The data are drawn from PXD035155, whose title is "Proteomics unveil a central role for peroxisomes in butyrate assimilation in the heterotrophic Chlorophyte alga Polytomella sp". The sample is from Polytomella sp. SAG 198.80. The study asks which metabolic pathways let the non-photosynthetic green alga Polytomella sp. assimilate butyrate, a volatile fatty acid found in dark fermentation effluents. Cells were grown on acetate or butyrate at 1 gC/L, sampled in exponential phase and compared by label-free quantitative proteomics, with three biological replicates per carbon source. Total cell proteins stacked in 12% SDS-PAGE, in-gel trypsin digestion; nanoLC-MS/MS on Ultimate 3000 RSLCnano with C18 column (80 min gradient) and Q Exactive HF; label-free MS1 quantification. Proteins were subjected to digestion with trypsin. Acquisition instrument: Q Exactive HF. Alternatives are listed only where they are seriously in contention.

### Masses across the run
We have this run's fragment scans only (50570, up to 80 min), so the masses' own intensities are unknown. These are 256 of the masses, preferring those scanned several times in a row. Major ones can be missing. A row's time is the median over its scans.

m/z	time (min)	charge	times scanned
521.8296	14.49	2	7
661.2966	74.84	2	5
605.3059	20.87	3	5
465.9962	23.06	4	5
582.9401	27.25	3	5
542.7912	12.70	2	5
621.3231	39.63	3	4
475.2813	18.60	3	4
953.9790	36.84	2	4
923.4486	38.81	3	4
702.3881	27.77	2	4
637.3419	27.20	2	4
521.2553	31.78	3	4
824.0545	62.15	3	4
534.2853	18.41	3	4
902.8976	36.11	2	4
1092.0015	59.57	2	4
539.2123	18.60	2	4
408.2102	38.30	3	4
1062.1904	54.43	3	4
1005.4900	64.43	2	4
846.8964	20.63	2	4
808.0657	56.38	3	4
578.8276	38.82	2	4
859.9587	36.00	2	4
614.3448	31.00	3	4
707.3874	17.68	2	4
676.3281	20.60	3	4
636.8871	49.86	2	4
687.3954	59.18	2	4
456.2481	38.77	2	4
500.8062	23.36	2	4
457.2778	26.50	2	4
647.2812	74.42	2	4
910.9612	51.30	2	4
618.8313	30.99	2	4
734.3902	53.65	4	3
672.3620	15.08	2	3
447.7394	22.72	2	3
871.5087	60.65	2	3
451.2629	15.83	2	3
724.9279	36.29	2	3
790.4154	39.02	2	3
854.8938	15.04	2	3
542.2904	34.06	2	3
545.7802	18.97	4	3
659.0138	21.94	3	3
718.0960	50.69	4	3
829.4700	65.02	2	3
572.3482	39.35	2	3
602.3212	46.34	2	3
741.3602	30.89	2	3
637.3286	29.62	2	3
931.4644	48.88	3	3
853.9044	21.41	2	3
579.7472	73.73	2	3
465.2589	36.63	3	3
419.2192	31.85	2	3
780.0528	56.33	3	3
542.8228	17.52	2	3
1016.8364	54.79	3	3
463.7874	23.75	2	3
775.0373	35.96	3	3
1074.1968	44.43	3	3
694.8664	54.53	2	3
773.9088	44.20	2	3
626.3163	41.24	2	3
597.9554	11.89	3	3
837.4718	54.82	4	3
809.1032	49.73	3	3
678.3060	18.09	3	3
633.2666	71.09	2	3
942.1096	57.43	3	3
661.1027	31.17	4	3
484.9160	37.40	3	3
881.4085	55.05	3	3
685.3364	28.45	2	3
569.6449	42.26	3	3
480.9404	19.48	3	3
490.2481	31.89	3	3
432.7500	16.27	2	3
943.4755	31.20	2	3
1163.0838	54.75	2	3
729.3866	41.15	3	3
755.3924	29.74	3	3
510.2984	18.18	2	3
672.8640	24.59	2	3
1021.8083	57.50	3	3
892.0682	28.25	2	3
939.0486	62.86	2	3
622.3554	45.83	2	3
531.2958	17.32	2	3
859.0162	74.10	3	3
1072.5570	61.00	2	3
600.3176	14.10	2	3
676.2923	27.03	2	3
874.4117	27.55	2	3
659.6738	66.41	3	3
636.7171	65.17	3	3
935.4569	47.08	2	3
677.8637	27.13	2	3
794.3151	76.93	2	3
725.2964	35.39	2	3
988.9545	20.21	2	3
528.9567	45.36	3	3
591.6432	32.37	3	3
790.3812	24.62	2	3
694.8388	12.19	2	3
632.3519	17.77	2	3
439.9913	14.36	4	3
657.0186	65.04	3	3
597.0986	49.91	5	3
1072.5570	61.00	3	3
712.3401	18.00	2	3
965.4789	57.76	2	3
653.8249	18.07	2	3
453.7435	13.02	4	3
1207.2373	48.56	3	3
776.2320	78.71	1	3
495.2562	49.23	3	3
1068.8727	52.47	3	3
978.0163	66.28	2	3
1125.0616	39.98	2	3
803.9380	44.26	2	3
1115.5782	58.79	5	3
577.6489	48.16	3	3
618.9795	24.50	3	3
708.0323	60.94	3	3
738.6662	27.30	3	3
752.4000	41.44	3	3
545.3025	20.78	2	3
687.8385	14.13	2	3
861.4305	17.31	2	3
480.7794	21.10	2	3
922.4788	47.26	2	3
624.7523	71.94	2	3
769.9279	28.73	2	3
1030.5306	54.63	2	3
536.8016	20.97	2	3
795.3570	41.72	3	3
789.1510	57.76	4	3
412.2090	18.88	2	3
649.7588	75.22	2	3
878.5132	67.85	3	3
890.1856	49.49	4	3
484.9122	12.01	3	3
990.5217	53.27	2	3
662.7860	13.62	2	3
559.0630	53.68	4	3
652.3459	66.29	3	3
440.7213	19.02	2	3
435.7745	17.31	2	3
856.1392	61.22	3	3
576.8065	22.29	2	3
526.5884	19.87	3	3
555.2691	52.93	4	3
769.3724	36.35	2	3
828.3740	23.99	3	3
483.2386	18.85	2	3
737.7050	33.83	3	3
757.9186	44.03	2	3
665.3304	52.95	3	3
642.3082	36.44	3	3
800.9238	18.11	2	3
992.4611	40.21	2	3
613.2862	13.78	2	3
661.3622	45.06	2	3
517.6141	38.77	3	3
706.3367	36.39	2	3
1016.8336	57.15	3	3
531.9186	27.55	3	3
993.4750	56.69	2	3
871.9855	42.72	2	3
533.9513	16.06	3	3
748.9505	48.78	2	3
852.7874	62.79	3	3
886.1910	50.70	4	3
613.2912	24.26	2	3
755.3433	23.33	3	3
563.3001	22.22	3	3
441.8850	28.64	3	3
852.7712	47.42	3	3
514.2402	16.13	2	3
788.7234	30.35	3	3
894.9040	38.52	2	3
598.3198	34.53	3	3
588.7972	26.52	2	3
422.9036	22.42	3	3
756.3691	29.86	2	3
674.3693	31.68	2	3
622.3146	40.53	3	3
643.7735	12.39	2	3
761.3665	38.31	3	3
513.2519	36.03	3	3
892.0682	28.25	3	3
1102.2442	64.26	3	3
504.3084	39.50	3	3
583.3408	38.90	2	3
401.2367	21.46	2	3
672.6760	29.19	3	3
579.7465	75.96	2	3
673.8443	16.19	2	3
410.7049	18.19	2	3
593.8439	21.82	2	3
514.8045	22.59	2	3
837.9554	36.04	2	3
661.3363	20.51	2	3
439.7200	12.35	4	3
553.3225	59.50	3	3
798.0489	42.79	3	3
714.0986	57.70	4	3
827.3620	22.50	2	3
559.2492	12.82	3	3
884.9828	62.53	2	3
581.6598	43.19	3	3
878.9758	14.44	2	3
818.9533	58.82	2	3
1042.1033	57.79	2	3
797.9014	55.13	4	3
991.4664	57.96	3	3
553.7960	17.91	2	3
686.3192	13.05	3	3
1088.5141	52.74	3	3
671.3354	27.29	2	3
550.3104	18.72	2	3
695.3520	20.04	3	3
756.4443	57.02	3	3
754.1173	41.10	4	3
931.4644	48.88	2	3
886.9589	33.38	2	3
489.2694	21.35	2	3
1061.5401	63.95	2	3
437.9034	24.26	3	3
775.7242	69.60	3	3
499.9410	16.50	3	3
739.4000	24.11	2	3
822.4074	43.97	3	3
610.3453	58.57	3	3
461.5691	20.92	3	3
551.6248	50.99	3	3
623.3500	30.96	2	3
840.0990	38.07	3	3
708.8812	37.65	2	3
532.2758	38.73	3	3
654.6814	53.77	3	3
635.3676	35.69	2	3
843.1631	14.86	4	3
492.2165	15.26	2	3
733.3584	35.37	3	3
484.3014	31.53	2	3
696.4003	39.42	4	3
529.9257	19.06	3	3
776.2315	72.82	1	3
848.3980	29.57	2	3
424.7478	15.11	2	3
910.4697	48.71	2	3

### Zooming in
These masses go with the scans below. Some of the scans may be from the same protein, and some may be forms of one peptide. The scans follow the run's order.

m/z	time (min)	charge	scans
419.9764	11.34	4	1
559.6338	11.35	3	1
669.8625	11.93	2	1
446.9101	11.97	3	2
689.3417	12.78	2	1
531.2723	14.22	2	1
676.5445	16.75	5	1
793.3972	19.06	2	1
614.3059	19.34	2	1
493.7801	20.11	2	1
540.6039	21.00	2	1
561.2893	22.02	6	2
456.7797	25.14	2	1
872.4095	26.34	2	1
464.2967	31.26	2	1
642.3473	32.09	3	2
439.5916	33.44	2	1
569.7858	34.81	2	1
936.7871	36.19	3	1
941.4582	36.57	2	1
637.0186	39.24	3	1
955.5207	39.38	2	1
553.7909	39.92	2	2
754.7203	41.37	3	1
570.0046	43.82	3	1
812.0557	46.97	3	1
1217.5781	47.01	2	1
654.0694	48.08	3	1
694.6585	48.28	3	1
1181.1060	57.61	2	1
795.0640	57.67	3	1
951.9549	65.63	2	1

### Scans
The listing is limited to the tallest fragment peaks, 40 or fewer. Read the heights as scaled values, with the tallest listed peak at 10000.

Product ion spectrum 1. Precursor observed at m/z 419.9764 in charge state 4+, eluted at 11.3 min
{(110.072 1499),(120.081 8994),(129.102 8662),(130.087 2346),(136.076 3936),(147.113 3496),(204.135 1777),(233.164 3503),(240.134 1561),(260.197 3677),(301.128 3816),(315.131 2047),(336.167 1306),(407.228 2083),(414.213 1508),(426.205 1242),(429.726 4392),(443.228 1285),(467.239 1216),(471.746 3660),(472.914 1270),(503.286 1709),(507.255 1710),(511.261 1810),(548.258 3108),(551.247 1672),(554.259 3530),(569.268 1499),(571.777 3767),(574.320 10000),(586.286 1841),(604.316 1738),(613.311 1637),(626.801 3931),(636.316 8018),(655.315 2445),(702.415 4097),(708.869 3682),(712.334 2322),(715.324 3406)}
Match: FIKQEAEEKANEIK
Confidence: 0.90
Source protein: Uncharacterized protein (PPAR00522_LOCUS2687, A0A7S0YAU0, Polytomella parva)
Ion assignments: y1 147.113, y2 260.197, y4 503.286, y5 574.320, y6 702.415, y12(2+) 708.869, y12(3+) 472.914, y1-H2O 129.102, y1-NH3 130.087, y7-H2O(2+) 407.228, y8-H2O(2+) 471.746, b11-NH3(2+) 636.316, a2 233.164, int. ANE 315.131, int. EKAN 443.228, Imm-F 120.081

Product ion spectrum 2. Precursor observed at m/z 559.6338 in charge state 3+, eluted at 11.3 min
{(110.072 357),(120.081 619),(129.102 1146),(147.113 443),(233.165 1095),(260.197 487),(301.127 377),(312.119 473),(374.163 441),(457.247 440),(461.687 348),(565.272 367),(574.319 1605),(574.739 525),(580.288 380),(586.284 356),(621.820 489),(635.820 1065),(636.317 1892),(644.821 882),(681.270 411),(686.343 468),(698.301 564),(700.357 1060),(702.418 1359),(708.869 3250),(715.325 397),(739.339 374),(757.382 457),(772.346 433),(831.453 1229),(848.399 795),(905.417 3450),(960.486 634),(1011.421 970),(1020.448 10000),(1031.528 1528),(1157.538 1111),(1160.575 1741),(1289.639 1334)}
Same neutral mass as scan 1, in a different charge state and at about the same time. Recurring here: that scan's y1, y2, y5, y6 and y12(2+).
Match: FIKQEAEEKANEIK
Confidence: 0.99
Source protein: Uncharacterized protein (PPAR00522_LOCUS2687, A0A7S0YAU0, Polytomella parva)
Ion assignments: y1 147.113, y2 260.197, y5 574.319, y6 702.418, y7 831.453, y8 960.486, y9 1031.528, y10 1160.575, y12(2+) 708.869, b11(2+) 644.821, y1-H2O 129.102, b6-NH3 700.357, b11-H2O(2+) 635.820, b11-NH3(2+) 636.317, b13-NH3(2+) 757.382, a2 233.165, Imm-F 120.081

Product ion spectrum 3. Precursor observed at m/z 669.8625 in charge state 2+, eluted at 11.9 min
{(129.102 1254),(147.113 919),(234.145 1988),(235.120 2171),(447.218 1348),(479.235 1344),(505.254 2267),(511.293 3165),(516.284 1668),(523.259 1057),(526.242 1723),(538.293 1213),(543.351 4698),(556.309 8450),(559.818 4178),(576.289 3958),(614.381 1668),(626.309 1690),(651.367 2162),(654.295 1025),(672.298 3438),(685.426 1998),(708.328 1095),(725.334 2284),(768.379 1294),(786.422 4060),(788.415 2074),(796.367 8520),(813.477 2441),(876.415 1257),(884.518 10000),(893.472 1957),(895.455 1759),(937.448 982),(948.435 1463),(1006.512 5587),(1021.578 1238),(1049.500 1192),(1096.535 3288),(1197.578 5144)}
Match: GYPHAQAAPLVSK
Confidence: 0.99
Source protein: Long-chain-fatty-acid--CoA ligase (PPAR00522_LOCUS1212, A0A7S0UJY6, Polytomella parva)
Ion assignments: y1 147.113, y2 234.145, y5 543.351, y6 614.381, y7 685.426, y8 813.477, y9 884.518, y10 1021.578, y10(2+) 511.293, y11(2+) 559.818, b5 526.242, b6 654.295, b7 725.334, b8 796.367, b9(2+) 447.218, b10 1006.512, y1-H2O 129.102, b9-NH3 876.415, a8 768.379, int. PH 235.120, int. PHAQA 505.254, int. PHAQAA 576.289

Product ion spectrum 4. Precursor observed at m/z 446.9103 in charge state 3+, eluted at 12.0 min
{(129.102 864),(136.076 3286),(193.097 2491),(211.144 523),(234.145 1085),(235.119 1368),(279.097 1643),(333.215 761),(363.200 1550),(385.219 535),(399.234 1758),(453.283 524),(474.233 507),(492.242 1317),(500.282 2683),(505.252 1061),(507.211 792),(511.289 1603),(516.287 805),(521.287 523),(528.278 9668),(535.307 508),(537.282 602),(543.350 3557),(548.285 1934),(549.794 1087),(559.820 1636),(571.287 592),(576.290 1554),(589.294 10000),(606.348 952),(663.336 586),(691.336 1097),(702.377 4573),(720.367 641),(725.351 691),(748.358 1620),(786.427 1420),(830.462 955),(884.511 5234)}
The same neutral mass as scan 3, at another charge and at about the same time. The peaks in common include that scan's y2, y5, y9, y10(2+) and y11(2+).
Match: GYPHAQAAPLVSK
Confidence: 0.99
Source protein: Long-chain-fatty-acid--CoA ligase (PPAR00522_LOCUS1212, A0A7S0UJY6, Polytomella parva)
Ion assignments: y2 234.145, y3 333.215, y5 543.350, y9 884.511, y10(2+) 511.289, y11(2+) 559.820, y1-H2O 129.102, a2 193.097, int. PHAQA 505.252, int. PHAQAA 576.290, Imm-Y 136.076

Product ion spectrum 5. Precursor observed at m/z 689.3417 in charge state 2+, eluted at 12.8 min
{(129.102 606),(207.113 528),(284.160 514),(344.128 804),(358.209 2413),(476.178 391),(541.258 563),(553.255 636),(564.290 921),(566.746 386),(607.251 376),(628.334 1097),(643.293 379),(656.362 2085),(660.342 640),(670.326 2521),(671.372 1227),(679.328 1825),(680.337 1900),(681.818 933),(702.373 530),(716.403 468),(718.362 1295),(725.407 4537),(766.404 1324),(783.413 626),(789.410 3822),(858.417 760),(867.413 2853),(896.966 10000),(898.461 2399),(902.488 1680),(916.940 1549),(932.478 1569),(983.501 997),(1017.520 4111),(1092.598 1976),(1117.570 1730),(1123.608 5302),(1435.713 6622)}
Match: MTQDLSNEAIQK
Confidence: 0.90
Source protein: Kinesin-like protein (PPAR00522_LOCUS997, A0A7S0UPB0, Polytomella parva)
Ion assignments: y6 702.373, y7 789.410, y8 902.488, y9 1017.520, b4 476.178, y1-H2O 129.102, y10-H2O(2+) 564.290, b3-NH3 344.128, precursor-H2O(2+) 680.337

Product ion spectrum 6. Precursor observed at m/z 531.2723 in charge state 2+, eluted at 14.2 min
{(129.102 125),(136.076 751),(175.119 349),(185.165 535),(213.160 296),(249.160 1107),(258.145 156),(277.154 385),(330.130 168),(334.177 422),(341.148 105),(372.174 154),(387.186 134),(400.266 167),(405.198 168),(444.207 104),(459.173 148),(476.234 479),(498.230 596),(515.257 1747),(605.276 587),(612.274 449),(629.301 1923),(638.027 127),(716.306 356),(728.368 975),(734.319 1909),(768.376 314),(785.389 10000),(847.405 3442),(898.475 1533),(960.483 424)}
Match: YLGVNPQDR
Confidence: 0.99
Source protein: Long-chain-fatty-acid--CoA ligase (PPAR00522_LOCUS1212, A0A7S0UJY6, Polytomella parva)
Ion assignments: y1 175.119, y4 515.257, y5 629.301, y6 728.368, y7 785.389, y8 898.475, b2 277.154, b3 334.177, y4-NH3 498.230, y5-NH3 612.274, a2 249.160, int. PQD 341.148, Imm-Y 136.076

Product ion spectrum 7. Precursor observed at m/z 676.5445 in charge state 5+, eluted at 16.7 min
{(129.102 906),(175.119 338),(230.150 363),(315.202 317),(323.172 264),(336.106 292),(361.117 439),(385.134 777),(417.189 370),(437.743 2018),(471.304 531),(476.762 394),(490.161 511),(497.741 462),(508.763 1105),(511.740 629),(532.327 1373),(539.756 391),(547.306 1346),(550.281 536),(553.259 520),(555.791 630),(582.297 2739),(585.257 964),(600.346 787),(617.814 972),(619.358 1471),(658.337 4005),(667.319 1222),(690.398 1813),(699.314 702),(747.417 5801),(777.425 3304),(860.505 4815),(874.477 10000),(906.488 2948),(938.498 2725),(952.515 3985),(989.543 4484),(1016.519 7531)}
Match: (+42.01)-STKPHYEHM(+15.99)IDVAPGRPATETKPSASPIFR
Confidence: 0.80
Alternatives: STK(+42.01)PHYEHM(+15.99)IDVAPGRPATETKPSASPIFR [0.05]
Source protein: Long-chain-fatty-acid--CoA ligase (PPAR00522_LOCUS1212, A0A7S0UJY6, Polytomella parva)
Ion assignments, taking the likeliest candidate: y1 175.119, y4 532.327, y5 619.358, y6 690.398, y7 777.425, y8 874.477, y8(2+) 437.743, y17(2+) 906.488, b8(2+) 511.740, b9(2+) 585.257, b11(2+) 699.314

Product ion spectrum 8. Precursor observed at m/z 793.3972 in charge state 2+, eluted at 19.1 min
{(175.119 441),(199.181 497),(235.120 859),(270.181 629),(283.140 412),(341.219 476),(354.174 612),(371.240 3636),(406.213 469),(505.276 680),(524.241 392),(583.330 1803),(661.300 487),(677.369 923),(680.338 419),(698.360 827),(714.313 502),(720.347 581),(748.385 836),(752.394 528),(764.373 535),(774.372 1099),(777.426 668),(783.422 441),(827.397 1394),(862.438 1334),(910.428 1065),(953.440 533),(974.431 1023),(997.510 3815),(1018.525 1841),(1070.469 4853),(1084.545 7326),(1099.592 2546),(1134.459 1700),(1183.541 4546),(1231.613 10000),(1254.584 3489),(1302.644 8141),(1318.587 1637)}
Match: GPQAFSGYYKDPVR as its M+1 isotope
Confidence: 0.99
Source protein: Long-chain-fatty-acid--CoA ligase (PPAR00522_LOCUS1212, A0A7S0UJY6, Polytomella parva)
Ion assignments: y1 175.119, y3 371.240, y6 777.426, y8 997.510, y9 1084.545, y10 1231.613, y11 1302.644, b3 283.140, b4 354.174

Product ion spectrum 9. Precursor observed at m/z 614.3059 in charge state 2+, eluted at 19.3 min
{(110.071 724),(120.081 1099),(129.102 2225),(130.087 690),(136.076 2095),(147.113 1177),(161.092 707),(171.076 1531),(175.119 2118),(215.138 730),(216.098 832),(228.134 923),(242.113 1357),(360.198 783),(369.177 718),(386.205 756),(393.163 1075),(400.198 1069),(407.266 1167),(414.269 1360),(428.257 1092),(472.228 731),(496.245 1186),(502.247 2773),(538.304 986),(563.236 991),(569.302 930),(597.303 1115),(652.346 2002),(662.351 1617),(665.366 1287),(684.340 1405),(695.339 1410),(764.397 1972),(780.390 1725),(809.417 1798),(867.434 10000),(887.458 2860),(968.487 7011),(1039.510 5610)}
Match: STATSQNMFLK
Confidence: 0.99
Source protein: PFU domain-containing protein (PPAR00522_LOCUS17306, A0A7S0VAT8, Polytomella parva)
Ion assignments: y1 147.113, y3 407.266, y4 538.304, y5 652.346, y7 867.434, y8 968.487, y9 1039.510, y1-H2O 129.102, y1-NH3 130.087, b2-H2O 171.076, b3-H2O 242.113, a2 161.092, int. SQ 216.098, Imm-F 120.081

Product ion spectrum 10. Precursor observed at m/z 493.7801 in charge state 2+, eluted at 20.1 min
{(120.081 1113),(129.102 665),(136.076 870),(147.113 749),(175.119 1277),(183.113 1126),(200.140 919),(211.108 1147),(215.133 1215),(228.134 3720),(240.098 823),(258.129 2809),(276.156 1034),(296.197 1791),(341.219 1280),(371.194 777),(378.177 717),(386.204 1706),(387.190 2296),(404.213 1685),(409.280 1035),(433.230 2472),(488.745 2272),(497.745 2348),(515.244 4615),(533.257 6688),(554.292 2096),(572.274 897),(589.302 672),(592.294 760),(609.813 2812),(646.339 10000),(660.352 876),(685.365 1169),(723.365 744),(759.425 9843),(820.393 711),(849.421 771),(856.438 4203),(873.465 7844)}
Match: LNLLEQEK
Confidence: 0.99
Source protein: Uncharacterized protein (PPAR00522_LOCUS2687, A0A7S0YAU0, Polytomella parva)
Ion assignments: y1 147.113, y2 276.156, y3 404.213, y4 533.257, y5 646.339, y6 759.425, y7 873.465, b2 228.134, b3 341.219, y1-H2O 129.102, y3-H2O 386.204, y3-NH3 387.190, y4-H2O 515.244, y4-H2O(2+) 258.129, y7-NH3 856.438, b2-NH3 211.108, a2 200.140, int. LEQ 371.194

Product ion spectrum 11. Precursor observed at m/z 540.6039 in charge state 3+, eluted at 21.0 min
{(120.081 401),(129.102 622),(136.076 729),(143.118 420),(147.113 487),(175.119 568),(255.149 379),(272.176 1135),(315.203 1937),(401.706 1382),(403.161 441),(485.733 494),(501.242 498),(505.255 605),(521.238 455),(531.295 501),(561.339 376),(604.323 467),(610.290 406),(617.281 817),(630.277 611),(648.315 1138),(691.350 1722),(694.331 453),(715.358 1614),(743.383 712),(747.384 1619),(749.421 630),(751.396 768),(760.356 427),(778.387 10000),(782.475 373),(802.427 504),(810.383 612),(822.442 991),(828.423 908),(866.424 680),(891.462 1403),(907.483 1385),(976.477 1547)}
Match: no confident match

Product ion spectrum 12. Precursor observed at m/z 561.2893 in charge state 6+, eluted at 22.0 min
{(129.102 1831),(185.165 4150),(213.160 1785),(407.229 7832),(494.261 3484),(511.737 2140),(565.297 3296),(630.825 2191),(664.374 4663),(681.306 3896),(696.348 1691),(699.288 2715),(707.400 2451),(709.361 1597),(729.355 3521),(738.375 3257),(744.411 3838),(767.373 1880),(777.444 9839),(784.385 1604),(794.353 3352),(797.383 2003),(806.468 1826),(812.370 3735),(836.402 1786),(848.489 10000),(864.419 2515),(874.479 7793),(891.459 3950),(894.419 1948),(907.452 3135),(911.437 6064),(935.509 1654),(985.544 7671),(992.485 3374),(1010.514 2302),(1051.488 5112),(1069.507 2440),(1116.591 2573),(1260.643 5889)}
Match: (+42.01)-STKPHYEHMIDVAPGRPATETKPSASPIFR
Confidence: 0.55
Source protein: Long-chain-fatty-acid--CoA ligase (PPAR00522_LOCUS1212, A0A7S0UJY6, Polytomella parva), if the peptide is right
Ion assignments: y8 874.479, b8(2+) 511.737, y9-NH3 985.544, b13-H2O(2+) 767.373

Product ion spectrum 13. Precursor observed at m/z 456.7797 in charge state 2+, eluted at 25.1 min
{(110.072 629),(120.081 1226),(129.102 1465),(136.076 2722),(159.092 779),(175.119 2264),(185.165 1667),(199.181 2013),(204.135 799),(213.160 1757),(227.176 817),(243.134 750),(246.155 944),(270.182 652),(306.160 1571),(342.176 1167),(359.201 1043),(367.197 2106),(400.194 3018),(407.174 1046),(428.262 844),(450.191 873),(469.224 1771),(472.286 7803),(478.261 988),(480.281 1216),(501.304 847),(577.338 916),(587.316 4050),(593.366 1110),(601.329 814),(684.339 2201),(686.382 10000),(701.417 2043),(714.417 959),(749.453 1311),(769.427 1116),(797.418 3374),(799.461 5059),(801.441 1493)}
Match: ILVDLPSR
Confidence: 0.99
Source protein: Uncharacterized protein (PPAR00522_LOCUS21468, A0A7S0YQI0, Polytomella parva)
Ion assignments: y1 175.119, y3 359.201, y4 472.286, y5 587.316, y6 686.382, y7 799.461, b2 227.176, y3-NH3 342.176, a2 199.181, int. LV-CO 185.165, int. LV 213.160

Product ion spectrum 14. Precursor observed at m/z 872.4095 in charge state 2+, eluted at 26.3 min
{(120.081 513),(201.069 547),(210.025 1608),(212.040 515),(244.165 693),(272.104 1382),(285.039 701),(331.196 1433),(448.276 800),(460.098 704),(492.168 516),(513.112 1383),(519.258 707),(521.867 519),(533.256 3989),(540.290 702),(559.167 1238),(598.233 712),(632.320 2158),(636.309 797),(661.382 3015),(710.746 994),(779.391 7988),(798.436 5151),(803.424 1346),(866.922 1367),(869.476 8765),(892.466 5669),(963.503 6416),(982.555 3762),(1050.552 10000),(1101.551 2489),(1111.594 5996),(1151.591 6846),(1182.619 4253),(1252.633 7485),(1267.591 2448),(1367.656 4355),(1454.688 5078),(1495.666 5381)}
Match: MSASDTTSAIFVSDSPK
Confidence: 0.99
Source protein: Tryptophan--tRNA ligase, cytoplasmic (PPAR00522_LOCUS8637, A0A7S0YEQ1, Polytomella parva)
Ion assignments: y2 244.165, y3 331.196, y5 533.256, y6 632.320, y7 779.391, y8 892.466, y9 963.503, y10 1050.552, y11 1151.591, y12 1252.633, y13 1367.656, y14 1454.688, b5 492.168, b2-H2O 201.069, b3-H2O 272.104, Imm-F 120.081

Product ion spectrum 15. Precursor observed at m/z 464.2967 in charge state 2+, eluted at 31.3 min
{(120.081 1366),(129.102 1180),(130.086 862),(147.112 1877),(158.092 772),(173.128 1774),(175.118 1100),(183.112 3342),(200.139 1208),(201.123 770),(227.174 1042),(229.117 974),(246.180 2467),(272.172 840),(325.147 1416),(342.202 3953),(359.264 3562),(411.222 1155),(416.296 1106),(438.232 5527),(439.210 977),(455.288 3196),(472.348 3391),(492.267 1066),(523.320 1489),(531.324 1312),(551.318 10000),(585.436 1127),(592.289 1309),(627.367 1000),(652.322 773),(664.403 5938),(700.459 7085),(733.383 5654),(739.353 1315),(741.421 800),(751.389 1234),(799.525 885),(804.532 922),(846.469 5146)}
Match: QVDLILVK
Confidence: 0.99
Source protein: Uncharacterized protein (PPAR00522_LOCUS2687, A0A7S0YAU0, Polytomella parva)
Ion assignments: y1 147.112, y2 246.180, y3 359.264, y4 472.348, y5 585.436, y6 700.459, y7 799.525, y1-H2O 129.102, y1-NH3 130.086, b3-H2O 325.147, b4-H2O 438.232, b5-H2O 551.318, b6-H2O 664.403, a2 200.139, precursor-H2O(2+) 455.288, int. DL-CO 201.123, int. LI 227.174, int. DL 229.117, int. DLI 342.202

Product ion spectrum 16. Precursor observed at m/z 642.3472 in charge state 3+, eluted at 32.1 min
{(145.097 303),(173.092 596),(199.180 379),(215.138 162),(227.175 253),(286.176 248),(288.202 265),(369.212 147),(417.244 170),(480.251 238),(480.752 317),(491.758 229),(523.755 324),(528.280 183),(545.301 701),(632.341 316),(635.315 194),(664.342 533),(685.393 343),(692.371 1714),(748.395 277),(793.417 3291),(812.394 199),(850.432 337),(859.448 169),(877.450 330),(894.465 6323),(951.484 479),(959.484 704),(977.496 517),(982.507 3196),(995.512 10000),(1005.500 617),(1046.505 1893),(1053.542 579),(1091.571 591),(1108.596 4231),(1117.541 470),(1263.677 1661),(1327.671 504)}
Match: IIVSGGAPLAPHIETFM(+15.99)R
Confidence: 0.90
Source protein: Long-chain-fatty-acid--CoA ligase (PPAR00522_LOCUS1212, A0A7S0UJY6, Polytomella parva)
Ion assignments: y6 812.394, y8 1046.505, y8(2+) 523.755, y9 1117.541, y11 1327.671, y11(2+) 664.342, b2 227.175, y5-CH4SO 635.315, y6-CH4SO 748.395, y8-CH4SO 982.507, y8-CH4SO(2+) 491.758, y9-CH4SO 1053.542, y11-CH4SO 1263.677, y11-CH4SO(2+) 632.341, a2 199.180

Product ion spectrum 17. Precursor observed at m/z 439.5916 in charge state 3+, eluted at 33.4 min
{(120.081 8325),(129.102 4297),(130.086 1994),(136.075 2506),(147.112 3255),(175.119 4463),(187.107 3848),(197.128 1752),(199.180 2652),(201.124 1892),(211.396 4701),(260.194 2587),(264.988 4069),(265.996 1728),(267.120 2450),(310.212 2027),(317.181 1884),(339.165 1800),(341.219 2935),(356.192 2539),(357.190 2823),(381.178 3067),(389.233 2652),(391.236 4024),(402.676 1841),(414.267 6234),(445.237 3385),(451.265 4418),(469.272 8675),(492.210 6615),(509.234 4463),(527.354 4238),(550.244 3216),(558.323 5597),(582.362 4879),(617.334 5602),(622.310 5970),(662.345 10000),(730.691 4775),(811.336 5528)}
Match: LLQNLLIQSM(+15.99)K
Confidence: 0.99
Source protein: Uncharacterized protein (PPAR00522_LOCUS2687, A0A7S0YAU0, Polytomella parva)
Ion assignments: y1 147.112, y3 381.178, y4 509.234, b4 469.272, b5 582.362, y1-H2O 129.102, y1-NH3 130.086, y3-CH4SO 317.181, y4-CH4SO 445.237, y4-NH3 492.210, y5-CH4SO 558.323, b4-H2O 451.265, a2 199.180, int. NLL 341.219, int. LQN 356.192

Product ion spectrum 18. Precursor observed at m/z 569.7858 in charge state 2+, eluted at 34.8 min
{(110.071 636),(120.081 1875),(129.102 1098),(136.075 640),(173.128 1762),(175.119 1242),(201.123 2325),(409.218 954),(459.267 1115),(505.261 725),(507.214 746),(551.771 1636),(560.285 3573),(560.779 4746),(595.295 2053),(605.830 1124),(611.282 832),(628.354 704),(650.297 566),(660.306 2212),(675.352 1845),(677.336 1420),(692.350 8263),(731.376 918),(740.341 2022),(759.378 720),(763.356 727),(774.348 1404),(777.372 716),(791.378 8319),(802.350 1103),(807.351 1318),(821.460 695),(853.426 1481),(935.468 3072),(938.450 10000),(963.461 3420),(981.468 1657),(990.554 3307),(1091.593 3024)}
Match: SLFNW(+31.99)AVNR
Confidence: 0.90
Source protein: Long-chain-fatty-acid--CoA ligase (PPAR00522_LOCUS1212, A0A7S0UJY6, Polytomella parva)
Ion assignments: y1 175.119, y4 459.267, y5 677.336, y6 791.378, y7 938.450, b2 201.123, y5-NH3 660.306, y6-NH3 774.348, a2 173.128, precursor-H2O(2+) 560.779, Imm-F 120.081

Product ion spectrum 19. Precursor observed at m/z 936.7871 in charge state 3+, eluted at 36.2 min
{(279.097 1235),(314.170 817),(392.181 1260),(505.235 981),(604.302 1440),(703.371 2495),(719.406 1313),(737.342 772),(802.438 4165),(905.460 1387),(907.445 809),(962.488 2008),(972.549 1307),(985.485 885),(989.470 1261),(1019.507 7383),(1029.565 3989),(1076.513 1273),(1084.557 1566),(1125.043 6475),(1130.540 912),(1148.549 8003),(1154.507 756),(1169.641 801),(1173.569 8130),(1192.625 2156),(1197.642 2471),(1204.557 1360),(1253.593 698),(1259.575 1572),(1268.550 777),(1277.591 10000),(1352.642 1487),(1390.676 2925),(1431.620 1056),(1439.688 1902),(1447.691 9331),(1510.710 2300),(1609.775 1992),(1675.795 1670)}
Match: DYLAPPPSDKDVASC(+57.02)YGGIVVVSADGR
Confidence: 0.99
Source protein: Uncharacterized protein (PPAR00522_LOCUS2687, A0A7S0YAU0, Polytomella parva)
Ion assignments: y5 505.235, y6 604.302, y7 703.371, y8 802.438, y10 972.549, y11 1029.565, y12 1192.625, y14 1439.688, y21(2+) 1076.513, y22(2+) 1125.043, y23(2+) 1173.569, b2 279.097, b3 392.181

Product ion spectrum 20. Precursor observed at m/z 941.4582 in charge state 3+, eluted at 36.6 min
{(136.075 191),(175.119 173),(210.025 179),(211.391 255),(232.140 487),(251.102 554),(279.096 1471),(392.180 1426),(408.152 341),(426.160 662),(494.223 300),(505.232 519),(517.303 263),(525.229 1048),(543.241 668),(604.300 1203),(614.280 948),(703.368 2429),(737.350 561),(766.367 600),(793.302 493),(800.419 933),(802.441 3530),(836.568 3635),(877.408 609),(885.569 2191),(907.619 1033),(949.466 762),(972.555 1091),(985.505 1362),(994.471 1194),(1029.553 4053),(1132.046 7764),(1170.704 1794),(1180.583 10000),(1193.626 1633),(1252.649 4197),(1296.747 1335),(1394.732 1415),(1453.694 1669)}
Relative to scan 19, the neutral mass is about 14.01 Da heavier. Shared peaks include that scan's b2, b3, y5, y6, y7, y8, y10 and y11. Moved by the same mass, divided by the ion's charge: scan 19's y14 to 1453.694, y22(2+) to 1132.046, y23(2+) to 1180.583.
Match: DYLAPPPSDKDVASC(+71.04)YGGIVVVSADGR
Confidence: 0.65
Source protein: Uncharacterized protein (PPAR00522_LOCUS2687, A0A7S0YAU0, Polytomella parva), if the peptide is right
Ion assignments: y1 175.119, y2 232.140, y5 505.232, y6 604.300, y7 703.368, y8 802.441, y10 972.555, y11 1029.553, y14 1453.694, y22(2+) 1132.046, y23(2+) 1180.583, b2 279.096, b3 392.180, a2 251.102, int. PPPSD 494.223, int. PSDKD 543.241, Imm-Y 136.075

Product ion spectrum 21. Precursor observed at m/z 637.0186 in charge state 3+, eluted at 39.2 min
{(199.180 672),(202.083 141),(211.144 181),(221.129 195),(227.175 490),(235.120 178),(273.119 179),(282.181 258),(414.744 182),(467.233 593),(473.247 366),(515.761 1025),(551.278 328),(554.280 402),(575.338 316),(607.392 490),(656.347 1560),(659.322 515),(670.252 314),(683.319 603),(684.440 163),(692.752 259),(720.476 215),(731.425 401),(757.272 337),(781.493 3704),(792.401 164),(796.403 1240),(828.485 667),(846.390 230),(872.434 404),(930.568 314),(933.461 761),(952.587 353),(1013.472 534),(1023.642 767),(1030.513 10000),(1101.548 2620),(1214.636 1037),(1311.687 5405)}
Against scan 16, this peptide measures about 15.99 Da lighter. Recurring here: scan 16's b2. Moved by the same mass, divided by the ion's charge: that scan's y6 to 796.403, y8 to 1030.513, y8(2+) to 515.761, y9 to 1101.548, y11 to 1311.687.
Match: IIVSGGAPLAPHIETFMR
Confidence: 0.99
Source protein: Long-chain-fatty-acid--CoA ligase (PPAR00522_LOCUS1212, A0A7S0UJY6, Polytomella parva)
Ion assignments: y4 554.280, y5 683.319, y6 796.403, y7 933.461, y7(2+) 467.233, y8 1030.513, y8(2+) 515.761, y9 1101.548, y9(2+) 551.278, y10 1214.636, y11 1311.687, y11(2+) 656.347, y15(2+) 792.401, b2 227.175, a2 199.180, int. SGG 202.083, int. PL 211.144, int. PH 235.120, int. SGGA 273.119, int. APL 282.181

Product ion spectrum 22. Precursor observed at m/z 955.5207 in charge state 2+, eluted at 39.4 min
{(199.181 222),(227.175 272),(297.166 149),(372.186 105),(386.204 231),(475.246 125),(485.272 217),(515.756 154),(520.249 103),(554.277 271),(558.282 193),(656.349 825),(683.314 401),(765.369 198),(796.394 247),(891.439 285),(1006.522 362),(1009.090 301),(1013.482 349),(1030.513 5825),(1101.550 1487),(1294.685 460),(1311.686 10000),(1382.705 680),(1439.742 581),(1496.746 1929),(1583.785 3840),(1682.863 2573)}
Match: IIVSGGAPLAPHIETFMR as its M+1 isotope
Confidence: 0.99
Source protein: Long-chain-fatty-acid--CoA ligase (PPAR00522_LOCUS1212, A0A7S0UJY6, Polytomella parva)
Ion assignments: y4 554.277, y5 683.314, y6 796.394, y8 1030.513, y9 1101.550, y11 1311.686, y11(2+) 656.349, y12 1382.705, y13 1439.742, y14 1496.746, y15 1583.785, y16 1682.863, b2 227.175, y8-NH3 1013.482, a2 199.181

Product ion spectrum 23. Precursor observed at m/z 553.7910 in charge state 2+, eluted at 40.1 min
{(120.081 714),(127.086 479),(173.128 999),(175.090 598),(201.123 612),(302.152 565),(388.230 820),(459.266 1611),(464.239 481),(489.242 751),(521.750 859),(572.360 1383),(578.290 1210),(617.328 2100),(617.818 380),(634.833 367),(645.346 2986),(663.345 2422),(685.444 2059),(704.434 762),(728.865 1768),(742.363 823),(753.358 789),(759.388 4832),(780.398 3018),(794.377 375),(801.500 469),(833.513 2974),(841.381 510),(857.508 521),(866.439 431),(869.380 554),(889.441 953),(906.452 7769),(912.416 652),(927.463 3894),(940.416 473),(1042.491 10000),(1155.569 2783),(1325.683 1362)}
Relative to scan 18, the neutral mass is about 31.99 Da lighter. Shared peaks include that scan's b2 and y4. Moved by the same mass: scan 18's y5 to 645.346, y6 to 759.388, y7 to 906.452.
Match: SLFNWAVNR
Confidence: 0.99
Source protein: Long-chain-fatty-acid--CoA ligase (PPAR00522_LOCUS1212, A0A7S0UJY6, Polytomella parva)
Ion assignments: y3 388.230, y4 459.266, y5 645.346, y6 759.388, y7 906.452, b2 201.123, y6-NH3 742.363, a2 173.128, Imm-F 120.081

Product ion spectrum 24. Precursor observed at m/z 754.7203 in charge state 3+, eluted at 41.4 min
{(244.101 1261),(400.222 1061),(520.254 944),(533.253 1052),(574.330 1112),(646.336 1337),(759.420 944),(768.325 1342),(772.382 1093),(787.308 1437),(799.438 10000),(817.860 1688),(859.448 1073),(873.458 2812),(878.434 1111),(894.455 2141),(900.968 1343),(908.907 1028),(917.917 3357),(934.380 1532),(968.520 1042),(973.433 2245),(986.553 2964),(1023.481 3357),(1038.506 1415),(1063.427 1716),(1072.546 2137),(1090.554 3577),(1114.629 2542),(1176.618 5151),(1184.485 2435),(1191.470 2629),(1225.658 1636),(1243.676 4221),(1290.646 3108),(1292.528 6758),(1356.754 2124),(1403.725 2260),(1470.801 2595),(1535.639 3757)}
Relative to scan 10, this peptide measures about 1275.59 Da heavier. Recurring here: scan 10's y4, y5, y6 and y7.
Match: VSAEEEFNIEKLNLLEQEK
Confidence: 0.99
Source protein: Uncharacterized protein (PPAR00522_LOCUS2687, A0A7S0YAU0, Polytomella parva)
Ion assignments: y4 533.253, y5 646.336, y6 759.420, y7 873.458, y8 986.553, y9 1114.629, y10 1243.676, y11 1356.754, y12 1470.801, y17(2+) 1038.506, y8-H2O 968.520, y10-H2O 1225.658

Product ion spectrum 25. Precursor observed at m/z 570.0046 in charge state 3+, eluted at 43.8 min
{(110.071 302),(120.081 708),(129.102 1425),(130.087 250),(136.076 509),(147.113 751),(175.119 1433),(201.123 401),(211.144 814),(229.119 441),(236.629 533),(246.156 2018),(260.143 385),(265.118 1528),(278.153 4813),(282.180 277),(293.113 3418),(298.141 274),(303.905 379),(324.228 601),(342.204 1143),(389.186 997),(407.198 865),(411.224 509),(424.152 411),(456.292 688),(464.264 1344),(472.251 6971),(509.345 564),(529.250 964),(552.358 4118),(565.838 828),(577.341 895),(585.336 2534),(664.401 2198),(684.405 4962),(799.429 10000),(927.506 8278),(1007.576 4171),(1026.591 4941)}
Match: QVDLILVKDVIPEAR
Confidence: 0.99
Source protein: Uncharacterized protein (PPAR00522_LOCUS2687, A0A7S0YAU0, Polytomella parva)
Ion assignments: y1 175.119, y2 246.156, y4 472.251, y4(2+) 236.629, y5 585.336, y6 684.405, y7 799.429, y8(2+) 464.264, y9 1026.591, b6-H2O 664.401, b9-NH3 1007.576, int. DL-CO 201.123, int. IP 211.144, int. DL 229.119, int. PEA 298.141, int. DLI 342.204, int. IPEA 411.224

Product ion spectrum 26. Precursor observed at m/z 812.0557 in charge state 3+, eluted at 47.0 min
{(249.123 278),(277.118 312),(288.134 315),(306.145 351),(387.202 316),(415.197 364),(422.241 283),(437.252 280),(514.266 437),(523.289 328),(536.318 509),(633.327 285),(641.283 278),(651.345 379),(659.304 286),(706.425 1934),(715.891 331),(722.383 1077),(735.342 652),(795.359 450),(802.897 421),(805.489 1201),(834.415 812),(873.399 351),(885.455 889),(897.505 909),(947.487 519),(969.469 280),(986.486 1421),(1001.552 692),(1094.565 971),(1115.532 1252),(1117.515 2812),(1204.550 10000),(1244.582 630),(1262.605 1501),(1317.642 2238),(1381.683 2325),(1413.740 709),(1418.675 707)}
Match: TVNADGTPGPYVFETYAQTFQK
Confidence: 0.90
Source protein: Long-chain-fatty-acid--CoA ligase (PPAR00522_LOCUS1212, A0A7S0UJY6, Polytomella parva)
Ion assignments: y3 422.241, y4 523.289, y5 651.345, y6 722.383, y7 885.455, y8 986.486, y9 1115.532, y10 1262.605, y20(2+) 1117.515, b7 659.304, y5-H2O 633.327, y8-NH3 969.469, y10-H2O 1244.582, y13-NH3(2+) 802.897, b7-H2O 641.283, b9-H2O 795.359, int. PGPY 415.197, int. PGPYV 514.266

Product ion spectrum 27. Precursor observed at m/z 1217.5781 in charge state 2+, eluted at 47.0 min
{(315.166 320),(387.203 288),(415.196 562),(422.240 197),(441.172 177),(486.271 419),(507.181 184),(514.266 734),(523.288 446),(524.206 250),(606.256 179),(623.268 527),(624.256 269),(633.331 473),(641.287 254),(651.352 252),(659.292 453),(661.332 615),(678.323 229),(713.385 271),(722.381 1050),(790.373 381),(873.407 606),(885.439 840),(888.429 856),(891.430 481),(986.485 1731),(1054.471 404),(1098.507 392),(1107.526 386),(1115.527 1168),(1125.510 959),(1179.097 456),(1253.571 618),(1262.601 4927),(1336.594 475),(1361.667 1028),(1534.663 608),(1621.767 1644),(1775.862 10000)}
Same neutral mass as scan 26, at another charge and at about the same time. Recurring here: that scan's y3, y4, y5, y6, y7, y8, y9 and y10.
Match: TVNADGTPGPYVFETYAQTFQK
Confidence: 0.99
Source protein: Long-chain-fatty-acid--CoA ligase (PPAR00522_LOCUS1212, A0A7S0UJY6, Polytomella parva)
Ion assignments: y3 422.240, y4 523.288, y5 651.352, y6 722.381, y7 885.439, y8 986.485, y9 1115.527, y10 1262.601, y11 1361.667, y13 1621.767, y15 1775.862, y15(2+) 888.429, b3 315.166, b7 659.292, y5-H2O 633.331, y9-NH3 1098.507, b7-H2O 641.287, int. PGPY 415.196, int. PGPYV 514.266, int. PGPYVF 661.332

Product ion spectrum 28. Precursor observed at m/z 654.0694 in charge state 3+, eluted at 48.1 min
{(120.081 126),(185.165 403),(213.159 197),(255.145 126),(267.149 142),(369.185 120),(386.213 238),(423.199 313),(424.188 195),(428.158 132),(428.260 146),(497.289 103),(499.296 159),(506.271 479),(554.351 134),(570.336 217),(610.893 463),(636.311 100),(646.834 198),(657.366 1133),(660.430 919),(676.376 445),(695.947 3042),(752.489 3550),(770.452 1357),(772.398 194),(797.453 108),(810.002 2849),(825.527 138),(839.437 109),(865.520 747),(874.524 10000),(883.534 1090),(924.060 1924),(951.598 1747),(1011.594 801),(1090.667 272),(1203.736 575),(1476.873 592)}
Match: LVEDIAVLRPTVLIGVPR
Confidence: 0.99
Source protein: Long-chain-fatty-acid--CoA ligase (PPAR00522_LOCUS1212, A0A7S0UJY6, Polytomella parva)
Ion assignments: y4 428.260, y9 951.598, y10(2+) 554.351, y11(2+) 610.893, y12(2+) 660.430, y13(2+) 695.947, y14(2+) 752.489, y15(2+) 810.002, y16(2+) 874.524, y17(2+) 924.060, b2 213.159, y2-NH3 255.145, y10-NH3 1090.667, y16-H2O(2+) 865.520, a2 185.165

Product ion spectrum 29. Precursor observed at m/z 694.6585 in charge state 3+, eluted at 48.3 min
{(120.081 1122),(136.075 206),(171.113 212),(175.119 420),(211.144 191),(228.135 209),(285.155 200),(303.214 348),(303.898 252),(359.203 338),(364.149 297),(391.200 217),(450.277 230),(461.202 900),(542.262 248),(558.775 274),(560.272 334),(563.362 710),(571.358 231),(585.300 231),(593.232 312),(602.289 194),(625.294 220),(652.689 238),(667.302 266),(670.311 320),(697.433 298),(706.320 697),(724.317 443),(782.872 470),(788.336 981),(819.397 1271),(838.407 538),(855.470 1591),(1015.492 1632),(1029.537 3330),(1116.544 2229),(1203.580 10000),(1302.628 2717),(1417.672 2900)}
Match: DGFPTFDVSTC(+57.02)YELFKR
Confidence: 0.99
Source protein: Long-chain-fatty-acid--CoA ligase (PPAR00522_LOCUS1212, A0A7S0UJY6, Polytomella parva)
Ion assignments: y1 175.119, y2 303.214, y3 450.277, y4 563.362, y6 855.470, y7 1015.492, y8 1116.544, y8(2+) 558.775, y9 1203.580, y9(2+) 602.289, y10 1302.628, y11 1417.672, y12(2+) 782.872, int. TFD 364.149, int. PTFD 461.202, int. PTFDV 560.272, Imm-F 120.081, Imm-Y 136.075

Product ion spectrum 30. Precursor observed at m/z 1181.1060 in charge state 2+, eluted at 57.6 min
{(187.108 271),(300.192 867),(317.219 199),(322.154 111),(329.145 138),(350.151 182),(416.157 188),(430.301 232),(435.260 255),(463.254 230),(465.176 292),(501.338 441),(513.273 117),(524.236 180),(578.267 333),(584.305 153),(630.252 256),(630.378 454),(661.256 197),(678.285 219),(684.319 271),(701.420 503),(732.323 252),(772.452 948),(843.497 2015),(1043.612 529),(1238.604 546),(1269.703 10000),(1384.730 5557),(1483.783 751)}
Match: SVIYWDNVDPESIAAAEALGIK
Confidence: 0.99
Source protein: Long-chain-fatty-acid--CoA ligase (PPAR00522_LOCUS1212, A0A7S0UJY6, Polytomella parva)
Ion assignments: y3 317.219, y4 430.301, y5 501.338, y6 630.378, y7 701.420, y8 772.452, y9 843.497, y11 1043.612, y13 1269.703, y14 1384.730, y15 1483.783, b2 187.108, b3 300.192, b4 463.254, a4 435.260, int. YW-CO 322.154, int. DNV 329.145, int. YW 350.151, int. WDN 416.157, int. YWD 465.176

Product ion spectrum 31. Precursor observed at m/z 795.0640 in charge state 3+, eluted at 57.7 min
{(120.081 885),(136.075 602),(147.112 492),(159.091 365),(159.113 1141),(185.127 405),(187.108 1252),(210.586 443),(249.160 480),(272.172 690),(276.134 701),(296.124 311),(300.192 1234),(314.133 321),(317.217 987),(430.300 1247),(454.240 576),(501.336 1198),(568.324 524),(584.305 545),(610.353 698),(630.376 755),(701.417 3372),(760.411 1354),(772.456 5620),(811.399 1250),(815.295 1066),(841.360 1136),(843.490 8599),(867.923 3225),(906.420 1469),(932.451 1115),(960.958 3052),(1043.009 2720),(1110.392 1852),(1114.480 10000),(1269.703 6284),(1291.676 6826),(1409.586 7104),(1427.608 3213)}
Against scan 30, this peptide measures about 21.97 Da heavier. The peaks in common include that scan's y3, y4, y5, y6, y7, y8, y9 and y13.
Match: SVIYWDNVDPESIAAAEALGIK and a sodium ion in place of a proton (+21.982 Da), position not fixed by the fragments
Confidence: 0.90
Source protein: Long-chain-fatty-acid--CoA ligase (PPAR00522_LOCUS1212, A0A7S0UJY6, Polytomella parva)
Ion assignments: y1 147.112, y3 317.217, y3(2+) 159.113, y4 430.300, y5 501.336, y6 630.376, y7 701.417, y8 772.456, y9 843.490, y13 1269.703, y17(2+) 867.923, y18(2+) 960.958, b2 187.108, b3 300.192, b9 1114.480, b12 1427.608, b12-H2O 1409.586, int. IA 185.127, int. PES-H2O 296.124, int. PES 314.133, Imm-Y 136.075, Imm-W 159.091

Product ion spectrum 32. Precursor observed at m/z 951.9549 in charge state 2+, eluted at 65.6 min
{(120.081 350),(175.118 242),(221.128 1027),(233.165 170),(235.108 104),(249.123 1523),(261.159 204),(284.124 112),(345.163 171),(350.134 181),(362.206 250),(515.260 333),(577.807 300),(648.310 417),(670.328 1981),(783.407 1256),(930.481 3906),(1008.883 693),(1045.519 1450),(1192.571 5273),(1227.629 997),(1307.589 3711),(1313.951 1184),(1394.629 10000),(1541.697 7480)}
Match: TFIFSDFDFLGGAFYR
Confidence: 0.99
Source protein: Tryptophan--tRNA ligase, cytoplasmic (PPAR00522_LOCUS8637, A0A7S0YEQ1, Polytomella parva)
Ion assignments: y1 175.118, y6 670.328, y7 783.407, y8 930.481, y9 1045.519, y10 1192.571, y11 1307.589, y12 1394.629, y13 1541.697, b2 249.123, b3 362.206, a2 221.128, int. FI-CO 233.165, int. FS 235.108, int. FI 261.159, int. FSD 350.134, Imm-F 120.081

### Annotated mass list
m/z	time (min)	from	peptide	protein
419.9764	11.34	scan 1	FIKQEAEEKANEIK	Uncharacterized protein (A0A7S0YAU0)
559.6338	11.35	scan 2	FIKQEAEEKANEIK	Uncharacterized protein (A0A7S0YAU0)
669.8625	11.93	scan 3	GYPHAQAAPLVSK	Long-chain-fatty-acid--CoA ligase (A0A7S0UJY6)
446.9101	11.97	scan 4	GYPHAQAAPLVSK	Long-chain-fatty-acid--CoA ligase (A0A7S0UJY6)
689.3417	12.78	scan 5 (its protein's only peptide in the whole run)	MTQDLSNEAIQK	Kinesin-like protein (A0A7S0UPB0) (rests on one peptide)
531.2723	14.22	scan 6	YLGVNPQDR	Long-chain-fatty-acid--CoA ligase (A0A7S0UJY6)
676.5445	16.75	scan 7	(+42.01)-STKPHYEHM(+15.99)IDVAPGRPATETKPSASPIFR (site uncertain)	Long-chain-fatty-acid--CoA ligase (A0A7S0UJY6)
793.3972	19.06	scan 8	GPQAFSGYYKDPVR as its M+1 isotope	Long-chain-fatty-acid--CoA ligase (A0A7S0UJY6)
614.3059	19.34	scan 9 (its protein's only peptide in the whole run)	STATSQNMFLK	PFU domain-containing protein (A0A7S0VAT8) (rests on one peptide)
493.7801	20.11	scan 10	LNLLEQEK	Uncharacterized protein (A0A7S0YAU0)
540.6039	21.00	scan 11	unassigned	-
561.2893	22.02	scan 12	(+42.01)-STKPHYEHMIDVAPGRPATETKPSASPIFR (uncertain)	Long-chain-fatty-acid--CoA ligase (A0A7S0UJY6), if the peptide is right
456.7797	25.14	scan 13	ILVDLPSR	Uncharacterized protein (A0A7S0YQI0)
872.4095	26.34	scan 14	MSASDTTSAIFVSDSPK	Tryptophan--tRNA ligase, cytoplasmic (A0A7S0YEQ1)
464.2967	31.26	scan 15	QVDLILVK	Uncharacterized protein (A0A7S0YAU0)
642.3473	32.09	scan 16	IIVSGGAPLAPHIETFM(+15.99)R	Long-chain-fatty-acid--CoA ligase (A0A7S0UJY6)
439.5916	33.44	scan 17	LLQNLLIQSM(+15.99)K	Uncharacterized protein (A0A7S0YAU0)
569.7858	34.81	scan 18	SLFNW(+31.99)AVNR	Long-chain-fatty-acid--CoA ligase (A0A7S0UJY6)
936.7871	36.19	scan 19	DYLAPPPSDKDVASC(+57.02)YGGIVVVSADGR	Uncharacterized protein (A0A7S0YAU0)
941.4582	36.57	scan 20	DYLAPPPSDKDVASC(+71.04)YGGIVVVSADGR (uncertain)	Uncharacterized protein (A0A7S0YAU0), if the peptide is right
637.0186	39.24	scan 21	IIVSGGAPLAPHIETFMR	Long-chain-fatty-acid--CoA ligase (A0A7S0UJY6)
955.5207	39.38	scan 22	IIVSGGAPLAPHIETFMR as its M+1 isotope	Long-chain-fatty-acid--CoA ligase (A0A7S0UJY6)
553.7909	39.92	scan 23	SLFNWAVNR	Long-chain-fatty-acid--CoA ligase (A0A7S0UJY6)
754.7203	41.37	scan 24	VSAEEEFNIEKLNLLEQEK	Uncharacterized protein (A0A7S0YAU0)
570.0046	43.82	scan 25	QVDLILVKDVIPEAR	Uncharacterized protein (A0A7S0YAU0)
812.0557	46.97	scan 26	TVNADGTPGPYVFETYAQTFQK	Long-chain-fatty-acid--CoA ligase (A0A7S0UJY6)
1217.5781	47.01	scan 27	TVNADGTPGPYVFETYAQTFQK	Long-chain-fatty-acid--CoA ligase (A0A7S0UJY6)
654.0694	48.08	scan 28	LVEDIAVLRPTVLIGVPR	Long-chain-fatty-acid--CoA ligase (A0A7S0UJY6)
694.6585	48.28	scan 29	DGFPTFDVSTC(+57.02)YELFKR	Long-chain-fatty-acid--CoA ligase (A0A7S0UJY6)
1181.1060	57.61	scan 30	SVIYWDNVDPESIAAAEALGIK	Long-chain-fatty-acid--CoA ligase (A0A7S0UJY6)
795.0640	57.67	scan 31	SVIYWDNVDPESIAAAEALGIK with a sodium ion in place of a proton (+21.982 Da) (unlocalised)	Long-chain-fatty-acid--CoA ligase (A0A7S0UJY6)
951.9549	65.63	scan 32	TFIFSDFDFLGGAFYR	Tryptophan--tRNA ligase, cytoplasmic (A0A7S0YEQ1)

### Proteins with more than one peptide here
- Scans 1, 2, 10, 15, 17, 19, 24 and 25: 7 peptides of Uncharacterized protein (PPAR00522_LOCUS2687, A0A7S0YAU0, Polytomella parva). These scans cover residues 16-48, 113-123, 136-150 and 170-196 of its 226 residues. Scan 20 may belong here too.
- Scans 3, 4, 6, 7, 8, 16, 18, 21, 22, 23, 26, 27, 28, 29, 30 and 31: 10 peptides of Long-chain-fatty-acid--CoA ligase (PPAR00522_LOCUS1212, A0A7S0UJY6, Polytomella parva). These scans cover residues 2-31, 37-53, 68-89, 99-107, 178-199, 307-324, 346-354, 362-374, 390-407 and 476-489 of its 667 residues. Scan 12 may belong here too.
- Scans 14 and 32: 2 peptides of Tryptophan--tRNA ligase, cytoplasmic (PPAR00522_LOCUS8637, A0A7S0YEQ1, Polytomella parva). These scans cover residues 162-177 and 278-294 of its 398 residues.